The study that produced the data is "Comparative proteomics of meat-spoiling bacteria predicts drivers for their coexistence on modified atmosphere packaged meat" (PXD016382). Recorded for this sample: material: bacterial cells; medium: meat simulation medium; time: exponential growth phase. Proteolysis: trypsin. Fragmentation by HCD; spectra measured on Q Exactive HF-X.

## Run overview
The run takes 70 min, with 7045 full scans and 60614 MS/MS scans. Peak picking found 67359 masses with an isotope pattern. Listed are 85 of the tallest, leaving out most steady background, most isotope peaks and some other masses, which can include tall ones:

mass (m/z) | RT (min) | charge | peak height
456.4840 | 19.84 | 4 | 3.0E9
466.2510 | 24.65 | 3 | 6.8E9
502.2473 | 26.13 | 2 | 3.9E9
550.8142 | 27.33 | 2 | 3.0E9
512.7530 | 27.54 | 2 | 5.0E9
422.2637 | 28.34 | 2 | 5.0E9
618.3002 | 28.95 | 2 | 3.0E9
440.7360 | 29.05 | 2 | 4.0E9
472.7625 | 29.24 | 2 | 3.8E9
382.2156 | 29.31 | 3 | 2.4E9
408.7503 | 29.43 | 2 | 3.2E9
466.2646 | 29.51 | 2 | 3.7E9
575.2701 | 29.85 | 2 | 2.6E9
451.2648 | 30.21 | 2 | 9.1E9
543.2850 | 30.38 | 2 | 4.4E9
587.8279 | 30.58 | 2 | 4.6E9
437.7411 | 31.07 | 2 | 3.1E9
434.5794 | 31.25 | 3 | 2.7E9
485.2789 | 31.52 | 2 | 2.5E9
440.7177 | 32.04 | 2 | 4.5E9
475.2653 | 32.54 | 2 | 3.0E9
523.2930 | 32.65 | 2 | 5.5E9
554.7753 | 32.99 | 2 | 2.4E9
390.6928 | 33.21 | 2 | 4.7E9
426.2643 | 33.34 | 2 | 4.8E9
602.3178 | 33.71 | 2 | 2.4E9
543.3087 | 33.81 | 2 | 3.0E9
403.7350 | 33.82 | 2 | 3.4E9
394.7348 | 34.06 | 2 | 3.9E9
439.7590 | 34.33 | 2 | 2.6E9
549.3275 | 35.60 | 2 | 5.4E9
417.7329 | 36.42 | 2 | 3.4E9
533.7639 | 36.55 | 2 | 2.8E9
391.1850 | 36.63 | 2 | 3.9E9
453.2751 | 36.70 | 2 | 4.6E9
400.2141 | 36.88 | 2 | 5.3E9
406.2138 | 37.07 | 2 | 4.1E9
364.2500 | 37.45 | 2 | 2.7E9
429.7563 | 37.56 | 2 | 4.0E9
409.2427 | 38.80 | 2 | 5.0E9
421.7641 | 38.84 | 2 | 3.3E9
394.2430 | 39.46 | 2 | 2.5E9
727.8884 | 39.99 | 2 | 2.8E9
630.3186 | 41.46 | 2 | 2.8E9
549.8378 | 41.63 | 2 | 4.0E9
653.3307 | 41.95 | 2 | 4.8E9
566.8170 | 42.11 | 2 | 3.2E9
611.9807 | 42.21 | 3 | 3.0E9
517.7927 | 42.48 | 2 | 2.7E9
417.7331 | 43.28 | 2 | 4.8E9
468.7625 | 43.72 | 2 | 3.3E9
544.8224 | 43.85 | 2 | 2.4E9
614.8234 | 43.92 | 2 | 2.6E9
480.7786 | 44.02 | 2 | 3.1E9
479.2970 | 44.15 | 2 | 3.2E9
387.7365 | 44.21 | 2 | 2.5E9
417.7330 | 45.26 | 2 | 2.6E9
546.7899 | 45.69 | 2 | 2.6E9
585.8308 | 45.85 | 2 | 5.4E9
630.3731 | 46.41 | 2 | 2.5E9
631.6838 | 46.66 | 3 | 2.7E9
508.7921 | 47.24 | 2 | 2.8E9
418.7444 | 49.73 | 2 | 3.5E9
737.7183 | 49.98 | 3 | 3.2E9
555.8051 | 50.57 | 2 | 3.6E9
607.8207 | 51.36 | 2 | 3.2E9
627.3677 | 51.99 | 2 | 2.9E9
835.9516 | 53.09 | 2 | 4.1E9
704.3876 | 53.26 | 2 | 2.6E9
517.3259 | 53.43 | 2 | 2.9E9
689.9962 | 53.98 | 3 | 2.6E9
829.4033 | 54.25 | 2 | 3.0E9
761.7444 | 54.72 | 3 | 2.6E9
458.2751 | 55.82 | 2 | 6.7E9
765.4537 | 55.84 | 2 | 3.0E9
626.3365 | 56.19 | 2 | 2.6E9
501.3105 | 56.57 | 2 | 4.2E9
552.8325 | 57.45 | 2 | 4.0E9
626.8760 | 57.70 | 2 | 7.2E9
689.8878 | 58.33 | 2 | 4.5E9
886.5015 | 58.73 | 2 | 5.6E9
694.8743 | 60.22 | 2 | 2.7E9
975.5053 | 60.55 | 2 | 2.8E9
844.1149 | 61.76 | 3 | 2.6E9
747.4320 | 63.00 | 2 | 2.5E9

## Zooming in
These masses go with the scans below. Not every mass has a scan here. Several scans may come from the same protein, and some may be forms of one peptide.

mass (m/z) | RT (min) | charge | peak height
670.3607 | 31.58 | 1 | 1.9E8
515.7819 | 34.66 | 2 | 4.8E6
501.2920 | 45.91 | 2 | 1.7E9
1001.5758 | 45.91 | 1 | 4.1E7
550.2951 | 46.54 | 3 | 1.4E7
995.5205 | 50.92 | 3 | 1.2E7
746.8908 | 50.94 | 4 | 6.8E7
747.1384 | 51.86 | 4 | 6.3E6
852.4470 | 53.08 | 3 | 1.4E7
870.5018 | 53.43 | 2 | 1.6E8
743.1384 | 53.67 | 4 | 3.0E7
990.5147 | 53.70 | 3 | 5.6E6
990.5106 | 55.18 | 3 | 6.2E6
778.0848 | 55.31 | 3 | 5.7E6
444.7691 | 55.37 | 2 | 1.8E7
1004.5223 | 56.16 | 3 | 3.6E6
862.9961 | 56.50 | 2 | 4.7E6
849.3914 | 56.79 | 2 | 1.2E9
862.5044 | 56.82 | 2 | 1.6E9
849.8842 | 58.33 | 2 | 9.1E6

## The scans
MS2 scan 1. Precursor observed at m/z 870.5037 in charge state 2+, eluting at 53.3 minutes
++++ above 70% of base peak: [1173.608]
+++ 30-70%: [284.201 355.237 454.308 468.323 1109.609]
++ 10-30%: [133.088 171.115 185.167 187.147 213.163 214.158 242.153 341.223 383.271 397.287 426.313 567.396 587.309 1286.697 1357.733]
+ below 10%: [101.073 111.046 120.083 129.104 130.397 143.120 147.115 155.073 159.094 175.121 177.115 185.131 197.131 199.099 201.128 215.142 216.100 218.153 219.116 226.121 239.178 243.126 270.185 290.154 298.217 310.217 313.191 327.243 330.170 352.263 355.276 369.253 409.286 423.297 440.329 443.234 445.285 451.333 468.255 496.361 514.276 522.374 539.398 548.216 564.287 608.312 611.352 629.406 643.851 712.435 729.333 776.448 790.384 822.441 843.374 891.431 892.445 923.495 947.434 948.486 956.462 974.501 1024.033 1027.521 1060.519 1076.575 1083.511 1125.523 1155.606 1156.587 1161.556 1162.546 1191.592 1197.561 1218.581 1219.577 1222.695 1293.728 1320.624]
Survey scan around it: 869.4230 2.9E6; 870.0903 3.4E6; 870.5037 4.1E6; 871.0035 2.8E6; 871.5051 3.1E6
Candidate peptides:
- LVAVALPQGDM(+15.99)ALNIAK: secure, 99%
Ions assigned:
m/z 101.07: Imm-Q
m/z 129.10: y1-H2O
m/z 147.12: y1
m/z 185.17: a2
m/z 201.13: y2-NH3
m/z 213.16: b2
m/z 218.15: y2
m/z 242.15: AVA internal
m/z 270.19: VAV internal
m/z 284.20: b3
m/z 341.22: LNI internal
m/z 355.24: AVAL internal
m/z 355.28: a4
m/z 383.27: b4
m/z 426.31: a5
m/z 445.29: y4
m/z 454.31: b5
m/z 539.40: a6
m/z 567.40: b6
m/z 587.31: y11++
m/z 629.41: y6
m/z 643.85: y12++
m/z 776.45: y7
m/z 948.49: y9
m/z 1109.61: y11-CH4SO
m/z 1155.61: y11-H2O
m/z 1156.59: y11-NH3
m/z 1173.61: y11
m/z 1222.70: y12-CH4SO
m/z 1286.70: y12
m/z 1293.73: y13-CH4SO
m/z 1357.73: y13

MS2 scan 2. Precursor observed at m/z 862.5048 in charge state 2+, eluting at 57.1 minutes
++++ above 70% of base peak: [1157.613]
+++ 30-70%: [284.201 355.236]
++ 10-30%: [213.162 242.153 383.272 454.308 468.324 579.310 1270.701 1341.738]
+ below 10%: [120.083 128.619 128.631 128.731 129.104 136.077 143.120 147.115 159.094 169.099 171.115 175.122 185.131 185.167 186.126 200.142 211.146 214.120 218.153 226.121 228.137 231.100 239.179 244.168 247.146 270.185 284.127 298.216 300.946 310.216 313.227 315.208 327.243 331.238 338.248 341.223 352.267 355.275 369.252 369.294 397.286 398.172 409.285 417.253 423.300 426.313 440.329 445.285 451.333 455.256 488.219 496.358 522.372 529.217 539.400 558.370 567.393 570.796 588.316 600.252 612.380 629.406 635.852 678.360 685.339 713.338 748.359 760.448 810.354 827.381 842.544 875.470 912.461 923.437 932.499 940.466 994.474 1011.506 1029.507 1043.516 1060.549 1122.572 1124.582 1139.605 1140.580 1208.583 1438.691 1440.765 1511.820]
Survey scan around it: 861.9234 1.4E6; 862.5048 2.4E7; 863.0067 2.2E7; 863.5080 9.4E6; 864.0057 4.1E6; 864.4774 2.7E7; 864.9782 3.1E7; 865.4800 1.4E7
Compared with scan 1, this peptide measures about 16.00 Da lighter. Shared peaks include scan 1's b3, b4, b5, b6, y1, y2, y4 and y6. Moved by the same mass, divided by the ion's charge: that scan's y7 to 760.45, y9 to 932.50, y11 to 1157.61, y11++ to 579.31, y12 to 1270.70.
Candidate peptides:
- LVAVALPQGDMALNIAK: secure, 99%
Ions assigned:
m/z 129.10: y1-H2O
m/z 143.12: VA-CO internal
m/z 147.12: y1
m/z 171.12: VA internal
m/z 185.13: AL internal
m/z 185.17: a2
m/z 200.14: y2-H2O
m/z 211.15: LP internal
m/z 213.16: b2
m/z 218.15: y2
m/z 226.12: PQ internal
m/z 228.14: LN internal
m/z 242.15: AVA internal
m/z 270.19: VAV internal
m/z 284.20: b3
m/z 313.23: y3-H2O
m/z 331.24: y3
m/z 341.22: LNI internal
m/z 355.24: AVAL internal
m/z 355.28: a4
m/z 383.27: b4
m/z 398.17: PQGD internal
m/z 426.31: a5
m/z 445.29: y4
m/z 454.31: b5
m/z 529.22: PQGDM internal
m/z 539.40: a6
m/z 558.37: y5
m/z 567.39: b6
m/z 570.80: y11-NH3++
m/z 579.31: y11++
m/z 600.25: PQGDMA internal
m/z 612.38: y6-NH3
m/z 629.41: y6
m/z 635.85: y12++
m/z 760.45: y7
m/z 875.47: y8
m/z 932.50: y9
m/z 1060.55: y10
m/z 1139.61: y11-H2O
m/z 1140.58: y11-NH3
m/z 1157.61: y11
m/z 1270.70: y12
m/z 1341.74: y13

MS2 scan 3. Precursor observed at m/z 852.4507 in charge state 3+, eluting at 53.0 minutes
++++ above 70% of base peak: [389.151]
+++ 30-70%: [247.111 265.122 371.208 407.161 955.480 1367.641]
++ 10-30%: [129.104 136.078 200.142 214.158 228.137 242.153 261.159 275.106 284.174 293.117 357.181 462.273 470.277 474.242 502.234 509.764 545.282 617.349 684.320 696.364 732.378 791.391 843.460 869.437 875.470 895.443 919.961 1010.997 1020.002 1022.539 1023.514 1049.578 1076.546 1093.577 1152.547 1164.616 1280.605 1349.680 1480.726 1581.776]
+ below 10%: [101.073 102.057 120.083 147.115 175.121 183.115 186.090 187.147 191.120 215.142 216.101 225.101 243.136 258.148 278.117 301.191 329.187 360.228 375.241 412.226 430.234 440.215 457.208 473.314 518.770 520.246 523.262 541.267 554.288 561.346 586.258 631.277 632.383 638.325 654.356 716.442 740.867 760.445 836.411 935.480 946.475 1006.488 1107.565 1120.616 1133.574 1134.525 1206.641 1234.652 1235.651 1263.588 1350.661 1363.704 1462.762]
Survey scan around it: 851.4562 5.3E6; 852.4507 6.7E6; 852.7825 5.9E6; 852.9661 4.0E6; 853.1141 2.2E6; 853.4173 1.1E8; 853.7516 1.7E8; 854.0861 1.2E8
Candidate peptides:
- ATGGVHNAQVTAVNAAAFDQAVSSLR: secure, 99%
Ions assigned:
m/z 101.07: Imm-Q
m/z 120.08: Imm-F
m/z 175.12: y1
m/z 375.24: y3
m/z 462.27: y4
m/z 509.76: b11-H2O++
m/z 518.77: b11++
m/z 545.28: b12-H2O++
m/z 554.29: b12++
m/z 561.35: y5
m/z 632.38: y6
m/z 696.36: b15++
m/z 760.45: y7
m/z 836.41: b9
m/z 875.47: y8
m/z 935.48: b10
m/z 1022.54: y9
m/z 1076.55: y10-NH3
m/z 1093.58: y10
m/z 1107.57: b12
m/z 1164.62: y11
m/z 1206.64: b13
m/z 1235.65: y12
m/z 1462.76: b16

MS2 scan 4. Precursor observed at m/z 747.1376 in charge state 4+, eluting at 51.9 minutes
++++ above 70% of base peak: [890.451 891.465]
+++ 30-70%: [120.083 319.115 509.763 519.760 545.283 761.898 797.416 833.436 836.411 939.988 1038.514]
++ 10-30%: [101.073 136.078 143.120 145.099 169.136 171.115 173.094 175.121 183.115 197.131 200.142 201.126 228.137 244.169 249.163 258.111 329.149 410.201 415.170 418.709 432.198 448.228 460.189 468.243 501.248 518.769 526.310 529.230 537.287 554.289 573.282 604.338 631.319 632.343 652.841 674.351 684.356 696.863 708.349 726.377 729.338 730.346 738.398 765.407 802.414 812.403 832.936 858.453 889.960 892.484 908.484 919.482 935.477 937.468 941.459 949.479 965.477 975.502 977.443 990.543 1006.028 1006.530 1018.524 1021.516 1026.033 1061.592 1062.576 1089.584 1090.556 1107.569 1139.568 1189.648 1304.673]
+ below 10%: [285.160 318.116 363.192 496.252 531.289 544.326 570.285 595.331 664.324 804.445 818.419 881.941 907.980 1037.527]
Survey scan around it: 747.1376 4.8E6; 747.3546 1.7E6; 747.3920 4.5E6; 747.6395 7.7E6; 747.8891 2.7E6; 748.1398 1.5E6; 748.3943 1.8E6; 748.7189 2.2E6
Compared with scan 3, the neutral mass is about 430.19 Da heavier. Recurring here: scan 3's b9, b10, b11++, b12 and b12++.
Candidate peptides:
- ATGGVHNAQVTAVN(+0.98)AAAFDQAVSSLRPM(+15.99)GK: probable, 95%
Ions assigned:
m/z 101.07: Imm-Q
m/z 120.08: Imm-F
m/z 143.12: AV-CO internal
m/z 145.10: a2
m/z 171.12: AV internal
m/z 173.09: b2
m/z 183.12: VT-H2O internal
m/z 200.14: QV-CO internal
m/z 201.13: VT internal
m/z 228.14: QV internal
m/z 258.11: N(+0.98)AA internal
m/z 329.15: N(+0.98)AAA internal
m/z 410.20: b9-NH3++
m/z 418.71: b9++
m/z 448.23: y4
m/z 468.24: b10++
m/z 509.76: b11-H2O++
m/z 518.77: b11++
m/z 545.28: b12-H2O++
m/z 554.29: b12++
m/z 595.33: y11++
m/z 604.34: y5
m/z 652.84: y12++
m/z 684.36: y20+++
m/z 696.86: b15++
m/z 708.35: b8
m/z 726.38: y13++
m/z 761.90: y14++
m/z 797.42: y15++
m/z 804.45: y7
m/z 832.94: y16++
m/z 833.44: y16++ 13C
m/z 836.41: b9
m/z 858.45: y17-CH4SO++
m/z 881.94: y17-NH3++
m/z 890.45: y17++
m/z 907.98: y18-CH4SO++
m/z 908.48: y18-CH4SO++ 13C
m/z 919.48: y27+++
m/z 935.48: b10
m/z 939.99: y18++
m/z 975.50: y19++
m/z 990.54: y9
m/z 1018.52: b11-H2O
m/z 1026.03: y20++
m/z 1061.59: y10
m/z 1090.56: b12-NH3
m/z 1107.57: b12
m/z 1189.65: y11
m/z 1304.67: y12

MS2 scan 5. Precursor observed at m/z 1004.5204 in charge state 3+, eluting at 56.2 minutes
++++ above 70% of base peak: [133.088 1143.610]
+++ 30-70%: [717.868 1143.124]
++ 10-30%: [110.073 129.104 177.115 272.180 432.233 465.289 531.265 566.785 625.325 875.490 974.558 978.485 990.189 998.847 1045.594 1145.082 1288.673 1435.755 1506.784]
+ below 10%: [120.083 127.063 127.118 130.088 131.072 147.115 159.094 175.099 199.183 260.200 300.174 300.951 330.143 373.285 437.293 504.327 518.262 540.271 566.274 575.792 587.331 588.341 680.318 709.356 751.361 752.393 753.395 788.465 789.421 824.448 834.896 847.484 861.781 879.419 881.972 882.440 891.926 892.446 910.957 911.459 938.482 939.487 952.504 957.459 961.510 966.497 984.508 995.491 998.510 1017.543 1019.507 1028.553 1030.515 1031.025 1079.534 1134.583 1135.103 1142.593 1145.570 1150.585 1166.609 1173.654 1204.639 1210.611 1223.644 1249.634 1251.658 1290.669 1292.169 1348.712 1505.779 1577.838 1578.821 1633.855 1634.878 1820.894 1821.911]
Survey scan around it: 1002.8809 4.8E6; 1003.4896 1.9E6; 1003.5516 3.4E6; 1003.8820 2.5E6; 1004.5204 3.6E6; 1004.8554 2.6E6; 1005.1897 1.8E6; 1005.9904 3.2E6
Candidate peptides:
- (+43.01)-ATGGVHNAQVTAVNAAAFDQAVSSLRPMGK: uncertain, 50%
- another sequence or form: uncertain, 50%
Ions assigned:
m/z 110.07: Imm-H
m/z 120.08: Imm-F
m/z 129.10: y1-H2O
m/z 130.09: y1-NH3
m/z 147.12: y1
m/z 330.14: b4
m/z 432.23: y4
m/z 531.27: b11-H2O++
m/z 540.27: b11++
m/z 566.27: b6
m/z 566.79: b12-H2O++
m/z 575.79: b12++
m/z 587.33: y11++
m/z 588.34: y5
m/z 625.33: b13++
m/z 680.32: b7
m/z 709.36: b15-NH3++
m/z 717.87: b15++
m/z 751.36: b8
m/z 753.40: b16++
m/z 788.47: y7
m/z 789.42: y15++
m/z 875.49: y8
m/z 879.42: b9
m/z 881.97: y17++
m/z 910.96: b19-H2O++
m/z 911.46: b19-H2O++ 13C
m/z 974.56: y9
m/z 978.49: b10
m/z 998.51: parent-H2O+++
m/z 998.85: parent-NH3+++
m/z 1017.54: y20++
m/z 1019.51: b21++
m/z 1045.59: y10
m/z 1079.53: b11
m/z 1150.59: b12
m/z 1166.61: y23++
m/z 1173.65: y11
m/z 1223.64: y24++
m/z 1249.63: b13
m/z 1288.67: y12
m/z 1290.67: b26++
m/z 1292.17: y25++
m/z 1435.76: y13
m/z 1505.78: b16
m/z 1506.78: y14
m/z 1577.84: y15
m/z 1820.89: b19-H2O
m/z 1821.91: b19-H2O 13C

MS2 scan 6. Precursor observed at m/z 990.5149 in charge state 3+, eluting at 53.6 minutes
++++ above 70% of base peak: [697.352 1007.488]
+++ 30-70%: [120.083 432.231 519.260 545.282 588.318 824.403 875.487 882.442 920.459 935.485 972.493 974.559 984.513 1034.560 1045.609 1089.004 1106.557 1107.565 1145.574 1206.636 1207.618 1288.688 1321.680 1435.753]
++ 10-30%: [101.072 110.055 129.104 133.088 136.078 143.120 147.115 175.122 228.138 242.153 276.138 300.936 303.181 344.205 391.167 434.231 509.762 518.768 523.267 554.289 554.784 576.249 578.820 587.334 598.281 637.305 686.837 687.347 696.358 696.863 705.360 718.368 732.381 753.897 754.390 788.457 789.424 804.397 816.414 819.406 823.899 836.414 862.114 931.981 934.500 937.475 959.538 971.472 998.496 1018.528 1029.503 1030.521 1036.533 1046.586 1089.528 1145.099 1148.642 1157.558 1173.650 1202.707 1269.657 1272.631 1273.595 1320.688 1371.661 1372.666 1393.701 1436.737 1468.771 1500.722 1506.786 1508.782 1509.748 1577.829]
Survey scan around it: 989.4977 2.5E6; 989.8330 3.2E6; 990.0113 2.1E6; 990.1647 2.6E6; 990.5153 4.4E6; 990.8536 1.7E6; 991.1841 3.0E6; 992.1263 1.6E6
Against scan 4, this peptide measures about 16.00 Da lighter. The peaks in common include that scan's b9, b10, b11++, b12, b12++ and b15++. Shifted by that mass: scan 4's y4 to 432.23, y7 to 788.46, y9 to 974.56, y10 to 1045.61, y11 to 1173.65.
Candidate peptides:
- ATGGVHNAQVTAVN(+0.98)AAAFDQAVSSLRPMGK: probable, 85%
- another sequence or form: outside chance, 15%
Ions assigned:
m/z 101.07: Imm-Q
m/z 120.08: Imm-F
m/z 129.10: y1-H2O
m/z 147.12: y1
m/z 391.17: FDQ internal
m/z 432.23: y4
m/z 509.76: b11-H2O++
m/z 518.77: b11++
m/z 523.27: b6
m/z 545.28: b12-H2O++
m/z 554.29: b12++
m/z 578.82: y11-NH3++
m/z 587.33: y11++
m/z 637.31: b7
m/z 696.86: b15++
m/z 718.37: y13++
m/z 732.38: b16++
m/z 753.90: y14++
m/z 788.46: y7
m/z 789.42: y15++
m/z 816.41: y16-NH3++
m/z 836.41: b9
m/z 875.49: y8
m/z 882.44: y17++
m/z 931.98: y18++
m/z 935.49: b10
m/z 974.56: y9
m/z 984.51: parent-H2O+++
m/z 998.50: b21++
m/z 1018.53: b11-H2O
m/z 1036.53: b11
m/z 1045.61: y10
m/z 1107.57: b12
m/z 1173.65: y11
m/z 1206.64: b13
m/z 1269.66: b26++
m/z 1288.69: y12
m/z 1321.68: b14
m/z 1435.75: y13
m/z 1506.79: y14
m/z 1577.83: y15

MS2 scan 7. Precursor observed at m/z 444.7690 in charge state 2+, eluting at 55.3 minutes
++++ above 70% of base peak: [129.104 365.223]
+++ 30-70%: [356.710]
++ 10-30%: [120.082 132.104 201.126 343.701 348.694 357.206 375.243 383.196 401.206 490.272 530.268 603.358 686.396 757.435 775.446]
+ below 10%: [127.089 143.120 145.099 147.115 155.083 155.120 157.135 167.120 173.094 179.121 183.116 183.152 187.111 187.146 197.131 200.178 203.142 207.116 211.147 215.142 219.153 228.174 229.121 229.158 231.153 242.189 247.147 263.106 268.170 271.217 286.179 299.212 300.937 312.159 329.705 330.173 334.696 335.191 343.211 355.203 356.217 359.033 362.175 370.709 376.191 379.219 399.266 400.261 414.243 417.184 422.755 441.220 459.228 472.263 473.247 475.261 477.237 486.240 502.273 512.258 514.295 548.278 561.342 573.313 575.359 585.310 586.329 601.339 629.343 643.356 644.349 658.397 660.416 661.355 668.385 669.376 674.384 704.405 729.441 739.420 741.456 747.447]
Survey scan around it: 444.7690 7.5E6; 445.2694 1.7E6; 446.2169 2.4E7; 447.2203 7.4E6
Candidate peptides:
- KVFDLT(-18.01)AL: probable, 90%
Ions assigned:
m/z 120.08: Imm-F
m/z 132.10: y1
m/z 200.18: a2
m/z 203.14: y2
m/z 211.15: b2-NH3
m/z 228.17: b2
m/z 268.17: y3-H2O
m/z 286.18: y3
m/z 312.16: DLT(-18.01) internal
m/z 334.70: b6-H2O++
m/z 335.19: b6-NH3++
m/z 343.70: b6++
m/z 362.18: VFD internal
m/z 370.71: b7-NH3++
m/z 375.24: b3
m/z 376.19: FDL internal
m/z 379.22: b7++
m/z 383.20: DLT(-18.01)A internal
m/z 399.27: y4
m/z 459.23: FDLT(-18.01) internal
m/z 472.26: b4-H2O
m/z 473.25: b4-NH3
m/z 475.26: VFDL internal
m/z 490.27: b4
m/z 514.30: y5
m/z 575.36: a5
m/z 586.33: b5-NH3
m/z 603.36: b5
m/z 643.36: y6-H2O
m/z 658.40: a6
m/z 668.39: b6-H2O
m/z 686.40: b6
m/z 729.44: a7
m/z 739.42: b7-H2O
m/z 757.44: b7

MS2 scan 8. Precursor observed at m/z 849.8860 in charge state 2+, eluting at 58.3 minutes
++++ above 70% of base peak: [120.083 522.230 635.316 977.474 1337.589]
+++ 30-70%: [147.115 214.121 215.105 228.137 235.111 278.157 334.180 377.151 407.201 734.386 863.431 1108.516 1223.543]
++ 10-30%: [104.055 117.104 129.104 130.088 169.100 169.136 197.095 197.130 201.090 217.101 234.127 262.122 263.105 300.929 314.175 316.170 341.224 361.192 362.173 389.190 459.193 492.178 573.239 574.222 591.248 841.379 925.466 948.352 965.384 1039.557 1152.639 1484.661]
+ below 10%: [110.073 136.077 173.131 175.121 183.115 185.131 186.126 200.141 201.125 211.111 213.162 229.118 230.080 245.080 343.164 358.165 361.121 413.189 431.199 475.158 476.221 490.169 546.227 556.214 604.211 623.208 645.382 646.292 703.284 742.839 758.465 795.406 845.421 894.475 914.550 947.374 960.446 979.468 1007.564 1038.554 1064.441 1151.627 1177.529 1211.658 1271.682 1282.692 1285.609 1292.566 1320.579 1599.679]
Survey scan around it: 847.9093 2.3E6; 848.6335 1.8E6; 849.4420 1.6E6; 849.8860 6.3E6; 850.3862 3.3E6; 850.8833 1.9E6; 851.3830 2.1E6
Candidate peptides:
- VN(+0.98)FNDMNEVIDEMK: probable, 95%
Ions assigned:
m/z 104.06: Imm-M
m/z 120.08: Imm-F
m/z 129.10: y1-H2O
m/z 130.09: y1-NH3
m/z 147.12: y1
m/z 197.10: b2-H2O
m/z 213.16: VI internal
m/z 215.11: b2
m/z 230.08: ND internal
m/z 234.13: FN-CO internal
m/z 235.11: N(+0.98)F-CO internal
m/z 245.08: DE internal
m/z 262.12: FN internal
m/z 263.11: N(+0.98)F internal
m/z 278.16: y2
m/z 334.18: a3
m/z 343.16: NEV internal
m/z 358.17: IDE internal
m/z 361.12: NDM internal
m/z 362.17: b3
m/z 377.15: N(+0.98)FN internal
m/z 389.19: y3-H2O
m/z 407.20: y3
m/z 459.19: b4-NH3
m/z 476.22: b4
m/z 490.17: DMNE internal
m/z 492.18: N(+0.98)FND internal
m/z 522.23: y4
m/z 573.24: b5-H2O
m/z 574.22: b5-NH3
m/z 591.25: b5
m/z 635.32: y5
m/z 734.39: y6
m/z 742.84: y12++
m/z 845.42: y7-H2O
m/z 863.43: y7
m/z 947.37: b8-H2O
m/z 948.35: b8-NH3
m/z 960.45: y8-NH3
m/z 965.38: b8
m/z 977.47: y8
m/z 1064.44: b9
m/z 1108.52: y9
m/z 1177.53: b10
m/z 1223.54: y10
m/z 1292.57: b11
m/z 1337.59: y11
m/z 1484.66: y12
m/z 1599.68: y13

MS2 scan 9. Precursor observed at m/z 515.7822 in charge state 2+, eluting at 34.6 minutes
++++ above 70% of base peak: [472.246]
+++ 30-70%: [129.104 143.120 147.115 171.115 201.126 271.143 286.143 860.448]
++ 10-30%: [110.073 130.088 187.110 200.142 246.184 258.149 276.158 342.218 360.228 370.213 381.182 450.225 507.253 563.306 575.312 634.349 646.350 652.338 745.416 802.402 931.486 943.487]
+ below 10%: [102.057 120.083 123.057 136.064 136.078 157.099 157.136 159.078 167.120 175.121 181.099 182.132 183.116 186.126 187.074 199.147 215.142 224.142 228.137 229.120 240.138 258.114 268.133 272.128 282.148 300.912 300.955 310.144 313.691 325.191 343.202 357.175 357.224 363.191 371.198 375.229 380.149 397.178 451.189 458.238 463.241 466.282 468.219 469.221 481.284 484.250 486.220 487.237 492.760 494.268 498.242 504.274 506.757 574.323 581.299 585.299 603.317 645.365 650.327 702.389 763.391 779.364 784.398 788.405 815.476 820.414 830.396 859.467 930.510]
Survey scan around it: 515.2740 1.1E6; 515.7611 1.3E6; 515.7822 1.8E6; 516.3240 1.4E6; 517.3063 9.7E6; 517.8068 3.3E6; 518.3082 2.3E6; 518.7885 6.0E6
Candidate peptides:
- VADVAAEVQ(+0.98)K: secure, 99%
Ions assigned:
m/z 102.06: Imm-E
m/z 129.10: y1-H2O
m/z 130.09: y1-NH3
m/z 143.12: a2
m/z 147.12: y1
m/z 171.12: b2
m/z 258.15: a3
m/z 268.13: b3-H2O
m/z 272.13: AAE internal
m/z 276.16: y2
m/z 286.14: b3
m/z 371.20: VAAE internal
m/z 375.23: y3
m/z 504.27: y4
m/z 575.31: y5
m/z 646.35: y6
m/z 745.42: y7
m/z 860.45: y8
m/z 931.49: y9

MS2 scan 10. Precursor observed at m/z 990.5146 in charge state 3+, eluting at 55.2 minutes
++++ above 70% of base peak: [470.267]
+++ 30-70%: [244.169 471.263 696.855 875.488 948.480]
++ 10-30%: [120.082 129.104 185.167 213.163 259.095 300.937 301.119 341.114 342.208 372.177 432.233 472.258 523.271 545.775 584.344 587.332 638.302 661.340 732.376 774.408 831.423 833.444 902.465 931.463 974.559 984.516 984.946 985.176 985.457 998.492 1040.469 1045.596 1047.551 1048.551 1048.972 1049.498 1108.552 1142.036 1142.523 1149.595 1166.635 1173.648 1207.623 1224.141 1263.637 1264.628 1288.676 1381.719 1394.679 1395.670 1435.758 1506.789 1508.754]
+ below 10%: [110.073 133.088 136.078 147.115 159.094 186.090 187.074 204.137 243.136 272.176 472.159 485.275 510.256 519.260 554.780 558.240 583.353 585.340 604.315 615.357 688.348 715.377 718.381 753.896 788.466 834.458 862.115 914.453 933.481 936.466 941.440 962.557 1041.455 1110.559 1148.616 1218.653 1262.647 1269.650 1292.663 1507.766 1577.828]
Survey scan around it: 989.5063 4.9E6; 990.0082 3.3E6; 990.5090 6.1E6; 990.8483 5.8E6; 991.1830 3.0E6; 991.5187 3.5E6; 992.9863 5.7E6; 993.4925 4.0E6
Same precursor as scan 6, but 2 min later. A modification may sit on another residue here, which would move the fragments between the two sites. Shared peaks include that scan's y11, y11++, y12, y13, y13++, y14, y14++ and y15.
Candidate peptides:
- ATGGVHN(+0.98)AQVTAVNAAAFDQAVSSLRPMGK: secure, 98%
Ions assigned:
m/z 110.07: Imm-H
m/z 120.08: Imm-F
m/z 129.10: y1-H2O
m/z 147.12: y1
m/z 204.14: y2
m/z 432.23: y4
m/z 510.26: b11-H2O++
m/z 519.26: b11++
m/z 523.27: b6
m/z 545.78: b12-H2O++
m/z 554.78: b12++
m/z 587.33: y11++
m/z 604.32: b13++
m/z 638.30: b7
m/z 661.34: b14++
m/z 688.35: b15-NH3++
m/z 696.86: b15++
m/z 718.38: y13++
m/z 732.38: b16++
m/z 753.90: y14++
m/z 875.49: y8
m/z 936.47: b10
m/z 974.56: y9
m/z 984.52: parent-H2O+++
m/z 998.49: b21++
m/z 1045.60: y10
m/z 1108.55: b12
m/z 1173.65: y11
m/z 1207.62: b13
m/z 1224.14: y24++
m/z 1269.65: b26++
m/z 1288.68: y12
m/z 1292.66: y25++
m/z 1435.76: y13
m/z 1506.79: y14
m/z 1577.83: y15

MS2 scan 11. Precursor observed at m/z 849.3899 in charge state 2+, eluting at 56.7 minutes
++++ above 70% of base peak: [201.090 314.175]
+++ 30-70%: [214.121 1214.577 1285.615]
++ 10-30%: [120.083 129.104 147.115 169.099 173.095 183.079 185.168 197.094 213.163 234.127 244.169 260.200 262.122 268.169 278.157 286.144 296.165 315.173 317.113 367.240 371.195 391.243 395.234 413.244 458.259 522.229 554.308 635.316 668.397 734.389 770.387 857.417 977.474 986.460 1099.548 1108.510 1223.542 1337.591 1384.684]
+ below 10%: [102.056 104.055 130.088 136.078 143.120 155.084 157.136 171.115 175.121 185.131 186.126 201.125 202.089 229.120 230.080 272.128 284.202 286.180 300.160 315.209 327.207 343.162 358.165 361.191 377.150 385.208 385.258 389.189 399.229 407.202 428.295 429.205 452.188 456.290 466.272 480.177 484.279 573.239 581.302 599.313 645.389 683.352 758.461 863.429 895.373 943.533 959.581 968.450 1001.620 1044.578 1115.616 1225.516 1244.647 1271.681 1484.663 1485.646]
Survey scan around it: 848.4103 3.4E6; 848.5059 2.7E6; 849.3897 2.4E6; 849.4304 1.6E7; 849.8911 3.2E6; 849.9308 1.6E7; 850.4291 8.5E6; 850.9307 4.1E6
Relative to scan 8, the neutral mass is about 0.99 Da lighter. Recurring here: that scan's y5, y6, y7, y8, y9, y10, y11 and y12. Shifted by that mass: scan 8's b3 to 361.19.
Candidate peptides:
- VNFNDMNEVIDEMK: secure, 99%
Ions assigned:
m/z 102.06: Imm-E
m/z 104.06: Imm-M
m/z 120.08: Imm-F
m/z 129.10: y1-H2O
m/z 130.09: y1-NH3
m/z 147.12: y1
m/z 186.13: a2
m/z 197.09: b2-NH3
m/z 214.12: b2
m/z 278.16: y2
m/z 358.17: IDE internal
m/z 361.19: b3
m/z 377.15: FND internal
m/z 389.19: y3-H2O
m/z 407.20: y3
m/z 522.23: y4
m/z 573.24: b5-NH3
m/z 635.32: y5
m/z 734.39: y6
m/z 863.43: y7
m/z 977.47: y8
m/z 1108.51: y9
m/z 1223.54: y10
m/z 1337.59: y11
m/z 1484.66: y12

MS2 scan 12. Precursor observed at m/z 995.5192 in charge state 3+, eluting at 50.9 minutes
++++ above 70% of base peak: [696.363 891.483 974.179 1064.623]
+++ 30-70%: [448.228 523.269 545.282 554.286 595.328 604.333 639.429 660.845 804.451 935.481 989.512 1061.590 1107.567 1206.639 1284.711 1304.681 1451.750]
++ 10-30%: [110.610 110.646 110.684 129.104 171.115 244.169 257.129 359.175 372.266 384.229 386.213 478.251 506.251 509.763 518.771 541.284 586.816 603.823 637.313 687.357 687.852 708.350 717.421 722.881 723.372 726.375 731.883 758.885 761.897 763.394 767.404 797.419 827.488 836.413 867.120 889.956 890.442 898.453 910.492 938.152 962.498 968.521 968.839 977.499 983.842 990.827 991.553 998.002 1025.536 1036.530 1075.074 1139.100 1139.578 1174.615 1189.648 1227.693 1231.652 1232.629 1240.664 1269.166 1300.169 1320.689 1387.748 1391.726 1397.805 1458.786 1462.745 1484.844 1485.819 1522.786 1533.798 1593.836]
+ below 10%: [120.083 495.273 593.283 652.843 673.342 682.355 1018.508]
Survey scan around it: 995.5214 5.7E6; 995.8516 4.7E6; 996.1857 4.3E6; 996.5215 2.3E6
Relative to scan 4, this peptide measures about 0.99 Da lighter. Recurring here: scan 4's y10, y11, y11++, y12, y12++, y13++, y14++ and y15++. Moved by the same mass, divided by the ion's charge: scan 4's b15++ to 696.36, y17++ to 889.96, y20++ to 1025.54.
Candidate peptides:
- ATGGVHNAQVTAVNAAAFDQAVSSLRPM(+15.99)GK: secure, 99%
Ions assigned:
m/z 120.08: Imm-F
m/z 129.10: y1-H2O
m/z 257.13: NAA internal
m/z 384.23: y4-CH4SO
m/z 386.21: b5
m/z 448.23: y4
m/z 495.27: a6
m/z 509.76: b11-H2O++
m/z 518.77: b11++
m/z 523.27: b6
m/z 545.28: b12-H2O++
m/z 554.29: b12++
m/z 586.82: y11-NH3++
m/z 595.33: y11++
m/z 603.82: b13++
m/z 604.33: y5
m/z 637.31: b7
m/z 652.84: y12++
m/z 660.85: b14++
m/z 687.36: b15-H2O++
m/z 687.85: b15-NH3++
m/z 696.36: b15++
m/z 708.35: b8
m/z 717.42: y6
m/z 722.88: b16-H2O++
m/z 723.37: b16-NH3++
m/z 726.38: y13++
m/z 731.88: b16++
m/z 758.89: b17-NH3++
m/z 761.90: y14++
m/z 767.40: b17++
m/z 797.42: y15++
m/z 804.45: y7
m/z 827.49: y8-CH4SO
m/z 836.41: b9
m/z 889.96: y17++
m/z 891.48: y8
m/z 898.45: b19++
m/z 935.48: b10
m/z 938.15: y28+++
m/z 974.18: parent-CH4SO+++
m/z 989.51: parent-H2O+++
m/z 998.00: b21++
m/z 1025.54: y20++
m/z 1036.53: b11
m/z 1061.59: y10
m/z 1075.07: y21++
m/z 1107.57: b12
m/z 1139.10: y22++
m/z 1174.62: y23++
m/z 1189.65: y11
m/z 1206.64: b13
m/z 1231.65: y24++
m/z 1269.17: b26++
m/z 1300.17: y25++
m/z 1304.68: y12
m/z 1320.69: b14
m/z 1387.75: y13-CH4SO
m/z 1391.73: b15
m/z 1451.75: y13
m/z 1458.79: y14-CH4SO
m/z 1462.75: b16
m/z 1522.79: y14
m/z 1533.80: b17
m/z 1593.84: y15
Likely co-fragmented peptide: AVMGFSIGYPAQEPGIKPK (2+), giving b2 171.12, y2 244.17, y3 372.27, b5 506.25, b6 593.28, y6 639.43, b8 763.39, y10 1064.62, y11 1227.69, y12 1284.71, y13 1397.81

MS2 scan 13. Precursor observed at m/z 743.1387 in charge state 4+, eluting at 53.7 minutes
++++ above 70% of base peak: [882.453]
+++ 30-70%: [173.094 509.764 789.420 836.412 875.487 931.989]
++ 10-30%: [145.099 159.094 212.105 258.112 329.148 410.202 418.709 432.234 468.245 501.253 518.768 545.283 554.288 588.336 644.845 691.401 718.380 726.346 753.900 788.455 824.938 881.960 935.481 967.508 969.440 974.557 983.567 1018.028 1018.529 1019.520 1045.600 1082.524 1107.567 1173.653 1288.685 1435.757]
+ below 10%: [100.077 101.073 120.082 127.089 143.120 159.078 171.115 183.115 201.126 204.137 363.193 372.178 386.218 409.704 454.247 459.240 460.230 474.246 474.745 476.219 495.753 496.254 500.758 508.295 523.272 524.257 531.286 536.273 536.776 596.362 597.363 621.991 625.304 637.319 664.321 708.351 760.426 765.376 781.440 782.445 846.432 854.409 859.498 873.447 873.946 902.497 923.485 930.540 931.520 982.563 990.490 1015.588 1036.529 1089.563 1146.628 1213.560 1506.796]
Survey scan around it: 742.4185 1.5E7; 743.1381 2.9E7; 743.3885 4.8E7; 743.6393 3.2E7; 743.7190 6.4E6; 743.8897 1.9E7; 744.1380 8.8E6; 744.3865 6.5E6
Same neutral mass as scan 6, at another charge and at about the same time. Shared peaks include scan 6's y12, y13, y13++, y14, y14++, y15++, y17++ and y18++.
Candidate peptides:
- ATGGVHNAQVTAVN(+0.98)AAAFDQAVSSLRPMGK: secure, 98%
Ions assigned:
m/z 101.07: Imm-Q
m/z 120.08: Imm-F
m/z 143.12: AV-CO internal
m/z 145.10: a2
m/z 159.08: TG internal
m/z 171.12: AV internal
m/z 173.09: b2
m/z 183.12: VT-H2O internal
m/z 201.13: VT internal
m/z 204.14: y2
m/z 212.11: b3-H2O
m/z 258.11: N(+0.98)AA internal
m/z 329.15: N(+0.98)AAA internal
m/z 386.22: y7-NH3++
m/z 409.70: b9-H2O++
m/z 418.71: b9++
m/z 432.23: y4
m/z 459.24: b10-H2O++
m/z 468.25: b10++
m/z 509.76: b11-H2O++
m/z 518.77: b11++
m/z 523.27: b6
m/z 545.28: b12-H2O++
m/z 554.29: b12++
m/z 588.34: y5
m/z 637.32: b7
m/z 644.85: y12++
m/z 708.35: b8
m/z 718.38: y13++
m/z 753.90: y14++
m/z 788.46: y7
m/z 789.42: y15++
m/z 824.94: y16++
m/z 836.41: b9
m/z 873.45: y17-H2O++
m/z 873.95: y17-NH3++
m/z 875.49: y8
m/z 882.45: y17++
m/z 931.99: y18++
m/z 935.48: b10
m/z 967.51: y19++
m/z 974.56: y9
m/z 1018.03: y20++
m/z 1018.53: b11-H2O
m/z 1036.53: b11
m/z 1045.60: y10
m/z 1089.56: b12-H2O
m/z 1107.57: b12
m/z 1173.65: y11
m/z 1288.69: y12
m/z 1435.76: y13
m/z 1506.80: y14

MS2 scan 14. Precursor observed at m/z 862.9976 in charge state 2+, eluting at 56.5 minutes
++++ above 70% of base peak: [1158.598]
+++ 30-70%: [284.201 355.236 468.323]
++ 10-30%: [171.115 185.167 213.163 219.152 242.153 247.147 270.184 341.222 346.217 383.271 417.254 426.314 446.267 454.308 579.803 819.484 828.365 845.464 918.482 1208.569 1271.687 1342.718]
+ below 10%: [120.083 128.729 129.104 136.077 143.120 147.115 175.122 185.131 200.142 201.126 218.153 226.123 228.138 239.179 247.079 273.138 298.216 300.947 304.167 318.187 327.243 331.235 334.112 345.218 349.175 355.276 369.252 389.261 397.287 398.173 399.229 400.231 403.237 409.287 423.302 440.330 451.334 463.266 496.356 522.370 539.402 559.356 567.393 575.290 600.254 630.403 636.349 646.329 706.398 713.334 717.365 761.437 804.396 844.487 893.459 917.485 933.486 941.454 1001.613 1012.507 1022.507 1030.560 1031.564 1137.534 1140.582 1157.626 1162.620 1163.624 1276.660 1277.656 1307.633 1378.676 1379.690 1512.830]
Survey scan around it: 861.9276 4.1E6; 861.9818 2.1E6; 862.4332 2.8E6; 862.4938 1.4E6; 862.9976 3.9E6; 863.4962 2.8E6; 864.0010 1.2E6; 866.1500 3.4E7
Compared with scan 2, this peptide measures about 0.99 Da heavier. Shared peaks include scan 2's b2, b3, b4, b5, b6, y1, y2 and y3. Shifted by that mass: scan 2's y4 to 446.27, y5 to 559.36, y7 to 761.44, y9 to 933.49, y11 to 1158.60.
Candidate peptides:
- LVAVALPQGDMALN(+0.98)IAK: secure, 98%
Ions assigned:
m/z 129.10: y1-H2O
m/z 147.12: y1
m/z 185.17: a2
m/z 200.14: y2-H2O
m/z 201.13: y2-NH3
m/z 213.16: b2
m/z 218.15: y2
m/z 242.15: AVA internal
m/z 270.18: VAV internal
m/z 284.20: b3
m/z 331.24: y3
m/z 341.22: VAVA internal
m/z 355.24: AVAL internal
m/z 355.28: a4
m/z 383.27: b4
m/z 398.17: PQGD internal
m/z 426.31: a5
m/z 446.27: y4
m/z 454.31: b5
m/z 539.40: a6
m/z 559.36: y5
m/z 567.39: b6
m/z 579.80: y11++
m/z 600.25: PQGDMA internal
m/z 636.35: y12++
m/z 761.44: y7
m/z 933.49: y9
m/z 1140.58: y11-H2O
m/z 1158.60: y11
m/z 1271.69: y12
m/z 1342.72: y13
m/z 1512.83: y15

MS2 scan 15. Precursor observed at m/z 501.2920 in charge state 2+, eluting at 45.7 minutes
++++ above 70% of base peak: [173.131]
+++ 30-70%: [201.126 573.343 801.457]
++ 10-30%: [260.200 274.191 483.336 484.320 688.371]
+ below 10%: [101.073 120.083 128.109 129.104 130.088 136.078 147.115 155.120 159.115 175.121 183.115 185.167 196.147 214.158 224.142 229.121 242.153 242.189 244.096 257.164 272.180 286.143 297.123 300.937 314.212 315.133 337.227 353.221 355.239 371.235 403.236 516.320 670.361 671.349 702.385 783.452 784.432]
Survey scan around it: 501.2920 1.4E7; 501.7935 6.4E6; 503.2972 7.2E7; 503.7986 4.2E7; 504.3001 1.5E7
Candidate peptides:
- TVLDGIEVR: secure, 99%
Ions assigned:
m/z 173.13: a2
m/z 175.12: y1
m/z 183.12: b2-H2O
m/z 201.13: b2
m/z 229.12: LD internal
m/z 257.16: y2-NH3
m/z 274.19: y2
m/z 286.14: LDG internal
m/z 314.21: b3
m/z 403.24: y3
m/z 516.32: y4
m/z 573.34: y5
m/z 670.36: y6-H2O
m/z 671.35: y6-NH3
m/z 688.37: y6
m/z 783.45: y7-H2O
m/z 784.43: y7-NH3
m/z 801.46: y7

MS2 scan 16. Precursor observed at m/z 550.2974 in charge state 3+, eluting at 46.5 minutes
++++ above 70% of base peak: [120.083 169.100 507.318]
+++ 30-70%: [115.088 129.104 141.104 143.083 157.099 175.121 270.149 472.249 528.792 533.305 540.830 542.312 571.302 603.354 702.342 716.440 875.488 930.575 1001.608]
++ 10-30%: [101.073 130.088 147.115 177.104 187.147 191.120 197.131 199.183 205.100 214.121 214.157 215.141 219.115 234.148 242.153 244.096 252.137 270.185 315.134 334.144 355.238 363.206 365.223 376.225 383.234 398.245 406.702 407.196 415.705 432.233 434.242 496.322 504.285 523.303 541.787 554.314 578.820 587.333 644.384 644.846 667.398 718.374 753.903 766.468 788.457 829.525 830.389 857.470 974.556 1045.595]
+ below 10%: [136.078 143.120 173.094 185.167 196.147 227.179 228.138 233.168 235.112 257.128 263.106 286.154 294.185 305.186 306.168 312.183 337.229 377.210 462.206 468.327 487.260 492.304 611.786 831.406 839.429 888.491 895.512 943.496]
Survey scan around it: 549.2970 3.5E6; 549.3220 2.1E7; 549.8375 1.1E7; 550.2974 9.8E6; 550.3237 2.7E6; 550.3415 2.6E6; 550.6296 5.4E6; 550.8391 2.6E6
Relative to scan 10, the neutral mass is about 1320.65 Da lighter. The peaks in common include scan 10's y1, y4, y8, y9, y10, y11++, y13++ and y14++.
Candidate peptides:
- AAAFDQAVSSLRPMGK: secure, 99%
Ions assigned:
m/z 101.07: Imm-Q
m/z 115.09: a2
m/z 120.08: Imm-F
m/z 129.10: y1-H2O
m/z 130.09: y1-NH3
m/z 143.08: b2
m/z 147.12: y1
m/z 214.12: b3
m/z 315.13: DQA internal
m/z 334.14: AFD internal
m/z 432.23: y4
m/z 462.21: AFDQ internal
m/z 523.30: y10++
m/z 578.82: y11-NH3++
m/z 587.33: y11++
m/z 644.85: y12++
m/z 718.37: y13++
m/z 753.90: y14++
m/z 788.46: y7
m/z 857.47: y8-H2O
m/z 875.49: y8
m/z 974.56: y9
m/z 1045.60: y10

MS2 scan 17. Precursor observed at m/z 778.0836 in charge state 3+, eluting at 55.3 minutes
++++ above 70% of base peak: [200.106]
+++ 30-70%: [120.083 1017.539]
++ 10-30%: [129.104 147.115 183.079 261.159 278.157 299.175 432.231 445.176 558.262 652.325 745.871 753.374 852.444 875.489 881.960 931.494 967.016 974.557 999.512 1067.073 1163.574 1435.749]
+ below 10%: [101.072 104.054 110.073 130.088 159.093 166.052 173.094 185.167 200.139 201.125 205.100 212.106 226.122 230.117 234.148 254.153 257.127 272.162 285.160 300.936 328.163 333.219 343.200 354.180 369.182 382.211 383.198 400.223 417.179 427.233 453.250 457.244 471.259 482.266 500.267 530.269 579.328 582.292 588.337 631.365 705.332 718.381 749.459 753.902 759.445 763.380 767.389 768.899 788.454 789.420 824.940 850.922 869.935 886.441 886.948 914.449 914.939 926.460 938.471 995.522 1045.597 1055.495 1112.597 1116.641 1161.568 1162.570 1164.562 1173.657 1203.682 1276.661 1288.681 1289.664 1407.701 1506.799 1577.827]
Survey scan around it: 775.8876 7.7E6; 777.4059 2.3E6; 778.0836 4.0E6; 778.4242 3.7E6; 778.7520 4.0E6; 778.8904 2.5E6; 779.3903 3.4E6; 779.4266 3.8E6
Compared with scan 16, the neutral mass is about 683.36 Da heavier. Shared peaks include scan 16's y1, y4, y7, y8, y9, y10, y13++ and y14++.
Candidate peptides:
- AQVTAVNAAAFDQAVSSLRPMGK: secure, 99%
Ions assigned:
m/z 101.07: Imm-Q
m/z 104.05: Imm-M
m/z 120.08: Imm-F
m/z 129.10: y1-H2O
m/z 130.09: y1-NH3
m/z 147.12: y1
m/z 173.09: TA internal
m/z 183.08: b2-NH3
m/z 200.11: b2
m/z 201.13: VT internal
m/z 254.15: VTA-H2O internal
m/z 257.13: NAA internal
m/z 272.16: VTA internal
m/z 285.16: AVN internal
m/z 299.18: b3
m/z 328.16: NAAA internal
m/z 382.21: b4-H2O
m/z 383.20: b4-NH3
m/z 400.22: b4
m/z 432.23: y4
m/z 453.25: b5-H2O
m/z 471.26: b5
m/z 588.34: y5
m/z 718.38: y13++
m/z 753.90: y14++
m/z 788.45: y7
m/z 789.42: y15++
m/z 824.94: y16++
m/z 875.49: y8
m/z 881.96: y17++
m/z 931.49: y18++
m/z 967.02: y19++
m/z 974.56: y9
m/z 1017.54: y20++
m/z 1045.60: y10
m/z 1067.07: y21++
m/z 1173.66: y11
m/z 1288.68: y12
m/z 1435.75: y13
m/z 1506.80: y14
m/z 1577.83: y15

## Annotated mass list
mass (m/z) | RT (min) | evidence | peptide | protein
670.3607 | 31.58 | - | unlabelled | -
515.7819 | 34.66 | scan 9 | VADVAAEVQ(+0.98)K | adhP
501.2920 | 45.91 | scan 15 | TVLDGIEVR | adhP
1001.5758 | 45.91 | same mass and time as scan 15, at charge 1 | TVLDGIEVR | adhP
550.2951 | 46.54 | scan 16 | AAAFDQAVSSLRPMGK | adhP
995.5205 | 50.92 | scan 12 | ATGGVHNAQVTAVNAAAFDQAVSSLRPM(+15.99)GK | adhP
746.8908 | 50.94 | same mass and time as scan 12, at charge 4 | ATGGVHNAQVTAVNAAAFDQAVSSLRPM(+15.99)GK | adhP
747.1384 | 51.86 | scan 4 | ATGGVHNAQVTAVN(+0.98)AAAFDQAVSSLRPM(+15.99)GK | adhP
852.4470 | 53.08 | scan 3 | ATGGVHNAQVTAVNAAAFDQAVSSLR | adhP
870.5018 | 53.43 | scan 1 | LVAVALPQGDM(+15.99)ALNIAK | adhP
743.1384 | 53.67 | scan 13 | ATGGVHNAQVTAVN(+0.98)AAAFDQAVSSLRPMGK | adhP
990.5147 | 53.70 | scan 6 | ATGGVHNAQVTAVN(+0.98)AAAFDQAVSSLRPMGK | adhP
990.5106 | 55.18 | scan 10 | ATGGVHN(+0.98)AQVTAVNAAAFDQAVSSLRPMGK | adhP
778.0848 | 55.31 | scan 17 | AQVTAVNAAAFDQAVSSLRPMGK | adhP
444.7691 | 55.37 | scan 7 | KVFDLT(-18.01)AL | adhP
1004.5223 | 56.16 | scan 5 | (+43.01)-ATGGVHNAQVTAVNAAAFDQAVSSLRPMGK (uncertain) | adhP, if the peptide is right
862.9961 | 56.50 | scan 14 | LVAVALPQGDMALN(+0.98)IAK | adhP
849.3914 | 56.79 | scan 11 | VNFNDMNEVIDEMK | adhP
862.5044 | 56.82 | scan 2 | LVAVALPQGDMALNIAK | adhP
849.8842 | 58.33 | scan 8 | VN(+0.98)FNDMNEVIDEMK | adhP

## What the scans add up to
- Scans 1, 2, 3, 4, 6, 7, 8, 9, 10, 11, 12, 13, 14, 15, 16 and 17: 9 peptides of Alcohol dehydrogenase (adhP, A0A9Q3STW0). These scans cover residues 229-294, 323-336 and 344-351 of its 351 residues. Scan 5 may belong here too.